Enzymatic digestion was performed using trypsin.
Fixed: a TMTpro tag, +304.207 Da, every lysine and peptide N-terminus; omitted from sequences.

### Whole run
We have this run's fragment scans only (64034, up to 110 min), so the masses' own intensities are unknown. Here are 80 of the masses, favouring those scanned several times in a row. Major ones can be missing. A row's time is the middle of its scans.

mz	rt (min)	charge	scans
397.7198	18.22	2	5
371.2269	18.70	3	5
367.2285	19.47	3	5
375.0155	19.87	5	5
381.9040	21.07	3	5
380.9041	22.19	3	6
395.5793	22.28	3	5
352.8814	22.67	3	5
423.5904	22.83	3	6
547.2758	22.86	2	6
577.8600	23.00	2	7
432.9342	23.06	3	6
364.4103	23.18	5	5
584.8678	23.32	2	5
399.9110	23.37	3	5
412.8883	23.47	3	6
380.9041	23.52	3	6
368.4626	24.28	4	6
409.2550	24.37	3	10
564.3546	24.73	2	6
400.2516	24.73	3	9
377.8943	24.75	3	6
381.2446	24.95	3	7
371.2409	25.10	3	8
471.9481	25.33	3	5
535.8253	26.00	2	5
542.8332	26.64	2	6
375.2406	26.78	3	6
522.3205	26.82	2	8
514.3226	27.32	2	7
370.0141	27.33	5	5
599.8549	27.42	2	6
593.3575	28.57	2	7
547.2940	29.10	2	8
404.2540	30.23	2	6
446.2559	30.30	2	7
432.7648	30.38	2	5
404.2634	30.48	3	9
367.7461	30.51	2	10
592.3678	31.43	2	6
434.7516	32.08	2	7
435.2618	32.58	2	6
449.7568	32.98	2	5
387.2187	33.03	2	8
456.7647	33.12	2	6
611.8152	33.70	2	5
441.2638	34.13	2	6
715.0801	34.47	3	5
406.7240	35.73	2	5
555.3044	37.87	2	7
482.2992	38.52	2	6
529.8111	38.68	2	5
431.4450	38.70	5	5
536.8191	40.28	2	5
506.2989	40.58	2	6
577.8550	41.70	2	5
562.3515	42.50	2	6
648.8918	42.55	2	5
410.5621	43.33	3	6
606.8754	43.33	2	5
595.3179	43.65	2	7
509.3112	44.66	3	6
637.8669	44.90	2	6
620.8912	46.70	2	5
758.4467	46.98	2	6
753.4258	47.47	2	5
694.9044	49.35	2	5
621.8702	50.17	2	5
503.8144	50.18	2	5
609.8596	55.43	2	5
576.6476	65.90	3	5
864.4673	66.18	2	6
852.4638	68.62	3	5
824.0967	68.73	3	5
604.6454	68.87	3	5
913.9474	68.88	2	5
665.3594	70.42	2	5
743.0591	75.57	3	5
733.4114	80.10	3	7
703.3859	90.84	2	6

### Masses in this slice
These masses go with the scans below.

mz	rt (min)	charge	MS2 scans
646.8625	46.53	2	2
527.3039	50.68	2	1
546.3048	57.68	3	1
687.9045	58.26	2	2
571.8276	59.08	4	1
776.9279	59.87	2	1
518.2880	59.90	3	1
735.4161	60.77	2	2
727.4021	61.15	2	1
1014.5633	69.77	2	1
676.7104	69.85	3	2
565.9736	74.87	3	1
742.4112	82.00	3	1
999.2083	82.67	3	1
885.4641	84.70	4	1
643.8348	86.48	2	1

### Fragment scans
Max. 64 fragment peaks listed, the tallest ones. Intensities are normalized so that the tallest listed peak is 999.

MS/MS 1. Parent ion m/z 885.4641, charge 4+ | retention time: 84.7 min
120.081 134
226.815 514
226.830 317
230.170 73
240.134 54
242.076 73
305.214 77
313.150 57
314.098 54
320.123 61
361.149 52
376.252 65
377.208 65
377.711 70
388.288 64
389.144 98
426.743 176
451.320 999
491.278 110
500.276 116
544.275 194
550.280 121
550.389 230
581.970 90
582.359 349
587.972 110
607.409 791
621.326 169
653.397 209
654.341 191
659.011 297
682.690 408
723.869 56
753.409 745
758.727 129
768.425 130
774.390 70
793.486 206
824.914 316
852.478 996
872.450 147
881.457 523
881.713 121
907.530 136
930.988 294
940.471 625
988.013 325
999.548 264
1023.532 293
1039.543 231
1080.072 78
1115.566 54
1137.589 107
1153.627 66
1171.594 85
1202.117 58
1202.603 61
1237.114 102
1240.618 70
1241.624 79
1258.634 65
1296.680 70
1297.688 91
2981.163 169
Ions assigned: 451.320 -> y1 +K, 550.389 -> y2 +V, 607.409 -> y3 +G, 793.486 -> y4 +W, 907.530 -> y5 +N, 723.869 -> b9²⁺, 774.390 -> b10²⁺ +T, 824.914 -> b11²⁺ +T, 550.280 -> b11³⁺, 881.457 -> b12²⁺ +I, 587.972 -> b12³⁺, 930.988 -> b13²⁺ +V, 988.013 -> b14²⁺ +N, 659.011 -> b14³⁺, 1023.532 -> b15²⁺ +A, 682.690 -> b15³⁺, 1080.072 -> b16²⁺ +I, 1137.589 -> b17²⁺ +D, 758.727 -> b17³⁺, 1202.117 -> b18²⁺ +E, 872.450 -> b12-H2O²⁺, 1237.114 -> b19-NH3²⁺, 120.081 -> Imm-F, 305.214 -> whole tag
Ranked matches:
1. TFEERDHINTTIVNAIDESAANWGVK [very high]

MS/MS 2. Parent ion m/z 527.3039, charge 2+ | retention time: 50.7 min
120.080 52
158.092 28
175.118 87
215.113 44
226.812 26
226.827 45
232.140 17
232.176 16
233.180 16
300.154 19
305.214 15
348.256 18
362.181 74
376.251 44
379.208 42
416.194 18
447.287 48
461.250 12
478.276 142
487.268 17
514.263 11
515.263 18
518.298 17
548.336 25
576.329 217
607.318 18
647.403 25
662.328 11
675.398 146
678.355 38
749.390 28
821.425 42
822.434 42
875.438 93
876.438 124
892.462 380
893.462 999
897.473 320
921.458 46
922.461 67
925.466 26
Ions assigned: 175.118 -> y1 +R, 232.140 -> y2 +G, 379.208 -> y3 +F, 478.276 -> y4 +V, 607.318 -> y5 +E, 678.355 -> y6 +A, 376.251 -> b1 +A, 447.287 -> b2 +A, 576.329 -> b3 +E, 675.398 -> b4 +V, 158.092 -> y1-NH3, 215.113 -> y2-NH3, 362.181 -> y3-NH3, 461.250 -> y4-NH3, 348.256 -> a1, 548.336 -> a3, 647.403 -> a4, 518.298 -> precursor-H2O²⁺, 300.154 -> int AEV, 120.080 -> Imm-F, 305.214 -> whole tag
Ranked matches:
1. AAEVFGR [very high]

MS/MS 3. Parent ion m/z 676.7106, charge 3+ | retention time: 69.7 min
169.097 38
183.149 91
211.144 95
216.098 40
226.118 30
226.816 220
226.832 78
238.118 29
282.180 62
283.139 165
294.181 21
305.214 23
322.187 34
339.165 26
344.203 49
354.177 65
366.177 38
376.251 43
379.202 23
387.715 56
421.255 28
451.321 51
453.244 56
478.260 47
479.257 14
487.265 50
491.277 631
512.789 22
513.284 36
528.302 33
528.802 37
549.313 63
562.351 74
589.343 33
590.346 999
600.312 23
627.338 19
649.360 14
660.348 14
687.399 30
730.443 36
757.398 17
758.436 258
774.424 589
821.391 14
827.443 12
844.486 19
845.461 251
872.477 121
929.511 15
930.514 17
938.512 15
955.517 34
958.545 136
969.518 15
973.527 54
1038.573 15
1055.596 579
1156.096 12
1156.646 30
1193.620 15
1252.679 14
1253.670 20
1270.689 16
Ions assigned: 322.187 -> y2 +FR, 421.255 -> y3 +V, 549.313 -> y4 +Q, 774.424 -> y6 +PQ, 387.715 -> y6²⁺, 845.461 -> y7 +A, 958.545 -> y8 +L, 1055.596 -> y9 +P, 528.302 -> y9²⁺, 1156.646 -> y10 +T, 1270.689 -> y11 +N, 513.284 -> y14³⁺ +VPA, 376.251 -> b1 +A, 491.277 -> b2 +D, 590.346 -> b3 +V, 687.399 -> b4 +P, 758.436 -> b5 +A, 872.477 -> b6 +N, 973.527 -> b7 +T, 660.348 -> y5-NH3, 757.398 -> y6-NH3, 379.202 -> y6-NH3²⁺, 1038.573 -> y9-NH3, 1252.679 -> y11-H2O, 1253.670 -> y11-NH3, 627.338 -> y11-NH3²⁺, 955.517 -> b7-H2O, 562.351 -> a3, 730.443 -> a5, 844.486 -> a6, 169.097 -> int PA, 183.149 -> int PL-CO, 211.144 -> int PL, 216.098 -> int NT, 226.118 -> int PQ, 282.180 -> int PLA, 283.139 -> int PAN, 354.177 -> int PQQ, 453.244 -> int PQQV, 600.312 -> int PQQVF, 305.214 -> whole tag, 528.802 -> y9²⁺ iso1
Ranked matches:
1. ADVPANTPLAPQQVFR [very high]

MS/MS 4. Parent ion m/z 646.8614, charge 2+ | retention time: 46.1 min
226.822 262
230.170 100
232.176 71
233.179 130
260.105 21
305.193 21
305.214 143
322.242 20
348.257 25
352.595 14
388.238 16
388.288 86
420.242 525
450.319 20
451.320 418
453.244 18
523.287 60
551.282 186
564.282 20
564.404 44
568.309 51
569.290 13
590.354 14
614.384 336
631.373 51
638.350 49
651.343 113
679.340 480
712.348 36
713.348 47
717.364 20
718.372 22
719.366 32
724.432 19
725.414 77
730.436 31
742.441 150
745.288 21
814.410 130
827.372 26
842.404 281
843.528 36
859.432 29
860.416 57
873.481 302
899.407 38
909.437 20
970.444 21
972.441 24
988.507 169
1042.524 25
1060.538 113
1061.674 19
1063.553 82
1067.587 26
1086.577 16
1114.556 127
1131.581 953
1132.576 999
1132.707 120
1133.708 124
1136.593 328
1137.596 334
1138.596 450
Ions assigned: no assignments
Ranked matches: unidentified

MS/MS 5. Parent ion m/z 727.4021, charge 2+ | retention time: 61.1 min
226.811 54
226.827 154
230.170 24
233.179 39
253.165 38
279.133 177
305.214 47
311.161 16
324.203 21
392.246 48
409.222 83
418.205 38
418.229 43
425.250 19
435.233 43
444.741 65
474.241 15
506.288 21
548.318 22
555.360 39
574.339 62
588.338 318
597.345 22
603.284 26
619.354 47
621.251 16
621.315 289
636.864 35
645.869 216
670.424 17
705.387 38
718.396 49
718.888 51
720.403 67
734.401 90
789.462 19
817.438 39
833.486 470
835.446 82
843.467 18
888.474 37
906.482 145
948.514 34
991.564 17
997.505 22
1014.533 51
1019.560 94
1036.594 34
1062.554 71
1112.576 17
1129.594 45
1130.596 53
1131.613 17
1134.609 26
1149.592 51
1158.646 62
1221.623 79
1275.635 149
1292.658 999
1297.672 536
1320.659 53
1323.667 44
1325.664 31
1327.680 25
Ions assigned: 279.133 -> y2 +PY, 435.233 -> y3 +R, 548.318 -> y4 +L, 619.354 -> y5 +A, 720.403 -> y6 +T, 833.486 -> y7 +I, 948.514 -> y8 +D, 1062.554 -> y9 +N, 392.246 -> b1 +S, 506.288 -> b2 +N, 621.315 -> b3 +D, 734.401 -> b4 +I, 835.446 -> b5 +T, 906.482 -> b6 +A, 1019.560 -> b7 +L, 588.338 -> b8²⁺ +R, 636.864 -> b9²⁺ +P, 418.205 -> y3-NH3, 817.438 -> b5-H2O, 888.474 -> b6-H2O, 1158.646 -> b8-NH3, 718.396 -> precursor-H2O²⁺, 718.888 -> precursor-NH3²⁺, 305.214 -> whole tag
Ranked matches:
1. SNDITALRPY [very high]

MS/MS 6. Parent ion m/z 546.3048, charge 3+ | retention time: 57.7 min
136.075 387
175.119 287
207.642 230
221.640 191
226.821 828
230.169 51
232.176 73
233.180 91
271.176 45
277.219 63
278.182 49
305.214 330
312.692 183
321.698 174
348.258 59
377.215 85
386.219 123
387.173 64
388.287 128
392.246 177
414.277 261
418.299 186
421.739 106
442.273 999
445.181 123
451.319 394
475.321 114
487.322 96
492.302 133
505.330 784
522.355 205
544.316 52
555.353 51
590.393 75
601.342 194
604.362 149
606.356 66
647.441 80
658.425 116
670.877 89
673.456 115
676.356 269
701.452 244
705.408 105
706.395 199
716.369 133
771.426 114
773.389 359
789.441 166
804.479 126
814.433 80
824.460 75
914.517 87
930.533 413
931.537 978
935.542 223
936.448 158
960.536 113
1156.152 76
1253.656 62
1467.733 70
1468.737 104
Ions assigned: no assignments
Ranked matches: none found

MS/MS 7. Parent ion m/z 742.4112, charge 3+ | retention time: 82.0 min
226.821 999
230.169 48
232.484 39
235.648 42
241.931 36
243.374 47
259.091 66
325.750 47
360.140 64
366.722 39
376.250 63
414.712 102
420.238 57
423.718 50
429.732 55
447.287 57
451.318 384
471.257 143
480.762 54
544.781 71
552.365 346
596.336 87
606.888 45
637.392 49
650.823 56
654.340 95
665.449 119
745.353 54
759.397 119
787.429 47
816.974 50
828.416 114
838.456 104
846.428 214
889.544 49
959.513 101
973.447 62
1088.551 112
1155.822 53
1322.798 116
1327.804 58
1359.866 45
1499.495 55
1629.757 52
Ions assigned: 451.318 -> y1 +K, 552.365 -> y2 +T, 665.449 -> y3 +L, 376.250 -> b1 +A, 596.336 -> b3 +GY, 759.397 -> b4 +Y, 846.428 -> b5 +S, 959.513 -> b6 +L, 1088.551 -> b7 +E, 828.416 -> b5-H2O, 360.140 -> int ETE
Ranked matches:
1. AGYYSLETEELLTK [very high]

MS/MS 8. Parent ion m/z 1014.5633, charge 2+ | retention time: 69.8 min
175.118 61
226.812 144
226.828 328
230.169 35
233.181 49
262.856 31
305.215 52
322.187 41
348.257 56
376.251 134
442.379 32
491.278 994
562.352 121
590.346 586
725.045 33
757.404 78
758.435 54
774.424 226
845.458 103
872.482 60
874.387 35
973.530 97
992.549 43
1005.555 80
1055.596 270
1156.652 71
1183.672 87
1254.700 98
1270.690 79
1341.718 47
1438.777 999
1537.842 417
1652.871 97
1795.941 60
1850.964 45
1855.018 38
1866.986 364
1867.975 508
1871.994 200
The same neutral mass as scan 3, at another charge and at about the same time. Recurring here: scan 3's b6, b7, y2, y6, y7, y9, y10 and y11.
Ions assigned: 175.118 -> y1 +R, 322.187 -> y2 +F, 774.424 -> y6, 845.458 -> y7 +A, 1055.596 -> y9 +PL, 1156.652 -> y10 +T, 1270.690 -> y11 +N, 1341.718 -> y12 +A, 1438.777 -> y13 +P, 1537.842 -> y14 +V, 1652.871 -> y15 +D, 376.251 -> b1 +A, 491.278 -> b2 +D, 590.346 -> b3 +V, 758.435 -> b5 +PA, 872.482 -> b6 +N, 973.530 -> b7 +T, 1183.672 -> b9 +PL, 1254.700 -> b10 +A, 757.404 -> y6-NH3, 348.257 -> a1, 562.352 -> a3, 1005.555 -> precursor-H2O²⁺, 305.215 -> whole tag
Ranked matches:
1. ADVPANTPLAPQQVFR [very high]

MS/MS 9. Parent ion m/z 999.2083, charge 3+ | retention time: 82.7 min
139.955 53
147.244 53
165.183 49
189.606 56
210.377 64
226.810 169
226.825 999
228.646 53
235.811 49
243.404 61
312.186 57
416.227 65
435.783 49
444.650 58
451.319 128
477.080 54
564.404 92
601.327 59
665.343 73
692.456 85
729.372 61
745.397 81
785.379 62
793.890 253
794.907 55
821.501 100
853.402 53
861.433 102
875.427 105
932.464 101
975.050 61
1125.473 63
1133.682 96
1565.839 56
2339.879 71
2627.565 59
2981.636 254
Ions assigned: 451.319 -> y1 +K, 564.404 -> y2 +L, 692.456 -> y3 +Q, 821.501 -> y4 +E, 1133.682 -> y7 +AQL, 416.227 -> b4²⁺, 665.343 -> b8²⁺, 729.372 -> b9²⁺ +Q, 793.890 -> b10²⁺ +E, 875.427 -> b11²⁺ +Y, 785.379 -> b10-NH3²⁺
Ranked matches:
1. QNFHLQQEQEYLAQLEQLK [very high]

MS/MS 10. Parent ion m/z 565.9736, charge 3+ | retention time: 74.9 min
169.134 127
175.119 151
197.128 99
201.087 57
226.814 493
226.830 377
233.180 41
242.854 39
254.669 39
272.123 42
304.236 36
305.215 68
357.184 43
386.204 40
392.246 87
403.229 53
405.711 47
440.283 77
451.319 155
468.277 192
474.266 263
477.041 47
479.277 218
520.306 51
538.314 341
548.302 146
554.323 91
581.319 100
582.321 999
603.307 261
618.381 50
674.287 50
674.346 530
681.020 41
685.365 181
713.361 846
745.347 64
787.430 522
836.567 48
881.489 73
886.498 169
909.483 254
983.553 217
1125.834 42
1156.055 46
Ions assigned: 175.119 -> y1 +R, 403.229 -> y3 +VE, 474.266 -> y4 +A, 603.307 -> y5 +E, 674.346 -> y6 +A, 787.430 -> y7 +I, 886.498 -> y8 +V, 983.553 -> y9 +P, 468.277 -> b1 +Y, 582.321 -> b2 +N, 713.361 -> b3 +M, 909.483 -> b5 +PV, 386.204 -> y3-NH3, 440.283 -> a1, 554.323 -> a2, 685.365 -> a3, 881.489 -> a5, 169.134 -> int PV-CO, 197.128 -> int PV, 201.087 -> int AE, 272.123 -> int AEA, 305.215 -> whole tag
Ranked matches:
1. YNMPVIAEAVER [very high]

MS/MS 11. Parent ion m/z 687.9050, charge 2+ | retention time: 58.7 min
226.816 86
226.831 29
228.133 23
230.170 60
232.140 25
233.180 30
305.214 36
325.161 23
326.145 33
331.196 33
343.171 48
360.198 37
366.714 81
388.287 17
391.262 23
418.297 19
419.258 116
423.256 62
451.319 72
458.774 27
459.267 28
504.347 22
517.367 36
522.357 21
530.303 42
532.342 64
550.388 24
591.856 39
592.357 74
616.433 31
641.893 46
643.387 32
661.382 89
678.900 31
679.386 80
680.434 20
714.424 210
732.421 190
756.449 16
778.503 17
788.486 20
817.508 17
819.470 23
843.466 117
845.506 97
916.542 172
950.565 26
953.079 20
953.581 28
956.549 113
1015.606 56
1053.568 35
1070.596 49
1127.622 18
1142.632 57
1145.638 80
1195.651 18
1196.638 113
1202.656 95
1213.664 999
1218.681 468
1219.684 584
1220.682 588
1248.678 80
Ions assigned: 232.140 -> y2 +GR, 360.198 -> y3 +Q, 459.267 -> y4 +V, 530.303 -> y5 +A, 643.387 -> y6 +L, 714.424 -> y7 +A, 843.466 -> y8 +E, 956.549 -> y9 +I, 419.258 -> b1 +N, 532.342 -> b2 +I, 661.382 -> b3 +E, 732.421 -> b4 +A, 845.506 -> b5 +L, 916.542 -> b6 +A, 1015.606 -> b7 +V, 343.171 -> y3-NH3, 391.262 -> a1, 504.347 -> a2, 817.508 -> a5, 678.900 -> precursor-H2O²⁺, 679.386 -> precursor-NH3²⁺, 305.214 -> whole tag
Ranked matches:
1. NIEALAVQGR [very high]

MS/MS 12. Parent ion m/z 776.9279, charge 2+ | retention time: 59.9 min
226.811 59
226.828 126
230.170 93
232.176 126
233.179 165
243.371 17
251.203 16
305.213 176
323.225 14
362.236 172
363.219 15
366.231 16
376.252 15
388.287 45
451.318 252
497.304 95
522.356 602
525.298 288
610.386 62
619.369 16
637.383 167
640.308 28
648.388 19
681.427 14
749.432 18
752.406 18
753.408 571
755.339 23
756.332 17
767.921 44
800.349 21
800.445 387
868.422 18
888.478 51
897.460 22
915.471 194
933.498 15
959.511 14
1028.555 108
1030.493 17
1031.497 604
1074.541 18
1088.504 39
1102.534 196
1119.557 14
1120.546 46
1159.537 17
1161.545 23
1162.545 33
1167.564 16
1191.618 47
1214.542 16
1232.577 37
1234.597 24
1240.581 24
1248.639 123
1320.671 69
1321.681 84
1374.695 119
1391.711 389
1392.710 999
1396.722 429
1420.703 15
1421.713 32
Ions assigned: 451.318 -> y1 +K, 522.356 -> y2 +A, 637.383 -> y3 +D, 800.445 -> y4 +Y, 915.471 -> y5 +D, 1028.555 -> y6 +L, 1191.618 -> y7 +Y, 362.236 -> b1 +G, 525.298 -> b2 +Y, 753.408 -> b4 +LD, 1031.497 -> b6 +YD, 1102.534 -> b7 +A, 619.369 -> y3-H2O, 897.460 -> y5-H2O, 497.304 -> a2, 610.386 -> a3, 1074.541 -> a7, 767.921 -> precursor-H2O²⁺, 305.213 -> whole tag
Ranked matches:
1. GYLDYDAK [very high]

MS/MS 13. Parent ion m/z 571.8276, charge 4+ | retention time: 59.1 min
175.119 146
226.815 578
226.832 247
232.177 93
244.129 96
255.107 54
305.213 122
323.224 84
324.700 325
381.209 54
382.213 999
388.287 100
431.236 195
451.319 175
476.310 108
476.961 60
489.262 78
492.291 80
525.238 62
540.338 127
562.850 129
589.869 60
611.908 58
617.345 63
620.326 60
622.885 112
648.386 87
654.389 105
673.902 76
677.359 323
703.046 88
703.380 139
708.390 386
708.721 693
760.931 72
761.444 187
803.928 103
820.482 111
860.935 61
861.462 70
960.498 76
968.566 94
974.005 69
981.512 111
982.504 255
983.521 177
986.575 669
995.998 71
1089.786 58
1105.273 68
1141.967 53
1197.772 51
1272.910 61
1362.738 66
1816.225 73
Ions assigned: no assignments
Ranked matches: no peptide assigned

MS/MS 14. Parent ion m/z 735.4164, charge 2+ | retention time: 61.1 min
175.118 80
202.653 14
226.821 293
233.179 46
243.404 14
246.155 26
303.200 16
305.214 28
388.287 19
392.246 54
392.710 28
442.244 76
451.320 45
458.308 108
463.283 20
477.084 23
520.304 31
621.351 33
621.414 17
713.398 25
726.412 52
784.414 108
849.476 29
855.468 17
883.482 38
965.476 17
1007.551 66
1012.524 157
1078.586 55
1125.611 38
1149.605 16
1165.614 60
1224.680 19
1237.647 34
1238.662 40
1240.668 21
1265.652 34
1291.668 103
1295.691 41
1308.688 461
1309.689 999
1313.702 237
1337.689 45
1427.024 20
Ions assigned: 175.118 -> y1 +R, 246.155 -> y2 +A, 458.308 -> y4 +IV, 849.476 -> y7 +YVQ(+0.98), 1007.551 -> y9 +GT, 1078.586 -> y10 +A, 392.246 -> b1 +S, 463.283 -> b2 +A, 520.304 -> b3 +G, 621.351 -> b4 +T, 784.414 -> b5 +Y, 883.482 -> b6 +V, 1012.524 -> b7 +Q(+0.98), 1125.611 -> b8 +I, 1224.680 -> b9 +V, 726.412 -> precursor-H2O²⁺, 305.214 -> whole tag
Ranked matches:
1. SAGTYVQ(+0.98)IVAR [very high]

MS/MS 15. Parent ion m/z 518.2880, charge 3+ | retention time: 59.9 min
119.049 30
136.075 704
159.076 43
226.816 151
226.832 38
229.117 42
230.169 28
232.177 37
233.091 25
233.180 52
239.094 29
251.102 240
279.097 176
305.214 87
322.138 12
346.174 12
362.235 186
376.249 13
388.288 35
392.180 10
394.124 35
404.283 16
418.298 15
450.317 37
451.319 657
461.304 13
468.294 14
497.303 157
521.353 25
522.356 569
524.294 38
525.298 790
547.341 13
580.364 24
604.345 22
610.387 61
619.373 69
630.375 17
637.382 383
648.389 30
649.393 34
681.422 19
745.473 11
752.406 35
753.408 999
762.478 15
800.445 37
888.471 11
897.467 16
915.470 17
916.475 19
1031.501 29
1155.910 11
The same neutral mass as scan 12, at another charge and at about the same time. Recurring here: scan 12's b2, b4, b6, y1, y2, y3, y4 and y5.
Ions assigned: 451.319 -> y1 +K, 522.356 -> y2 +A, 637.382 -> y3 +D, 800.445 -> y4 +Y, 915.470 -> y5 +D, 362.235 -> b1 +G, 525.298 -> b2 +Y, 753.408 -> b4 +LD, 916.475 -> b5 +Y, 1031.501 -> b6 +D, 619.373 -> y3-H2O, 897.467 -> y5-H2O, 497.303 -> a2, 610.387 -> a3, 888.471 -> a5, 229.117 -> int LD, 251.102 -> int DY-CO, 279.097 -> int DY, 392.180 -> int YLD, 394.124 -> int DYD, 136.075 -> Imm-Y, 305.214 -> whole tag
Ranked matches:
1. GYLDYDAK [very high]

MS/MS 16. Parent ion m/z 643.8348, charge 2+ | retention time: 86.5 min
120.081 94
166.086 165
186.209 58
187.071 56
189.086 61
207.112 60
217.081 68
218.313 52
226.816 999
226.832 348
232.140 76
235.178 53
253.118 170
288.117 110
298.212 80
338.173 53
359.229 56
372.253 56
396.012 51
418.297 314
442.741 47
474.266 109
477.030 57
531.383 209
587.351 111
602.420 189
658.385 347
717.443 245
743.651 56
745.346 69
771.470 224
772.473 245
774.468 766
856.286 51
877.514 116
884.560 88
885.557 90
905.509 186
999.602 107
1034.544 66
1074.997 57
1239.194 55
Ions assigned: 166.086 -> y1 +F, 253.118 -> y2 +S, 418.297 -> b1 +L, 531.383 -> b2 +L, 602.420 -> b3 +A, 717.443 -> b4 +D, 774.468 -> b5 +G, 905.509 -> b6 +M, 1034.544 -> b7 +E, 877.514 -> a6, 120.081 -> Imm-F
Ranked matches:
1. LLADGMESF [very high]

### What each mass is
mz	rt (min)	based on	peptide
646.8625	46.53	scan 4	unknown
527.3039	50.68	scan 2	AAEVFGR
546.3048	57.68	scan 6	unknown
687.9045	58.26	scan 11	NIEALAVQGR
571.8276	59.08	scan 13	unknown
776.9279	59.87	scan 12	GYLDYDAK
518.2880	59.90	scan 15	GYLDYDAK
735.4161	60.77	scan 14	SAGTYVQ(+0.98)IVAR
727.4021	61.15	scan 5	SNDITALRPY
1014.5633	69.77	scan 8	ADVPANTPLAPQQVFR
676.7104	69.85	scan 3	ADVPANTPLAPQQVFR
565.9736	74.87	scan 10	YNMPVIAEAVER
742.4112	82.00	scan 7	AGYYSLETEELLTK
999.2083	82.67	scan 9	QNFHLQQEQEYLAQLEQLK
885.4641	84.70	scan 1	TFEERDHINTTIVNAIDESAANWGVK
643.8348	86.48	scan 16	LLADGMESF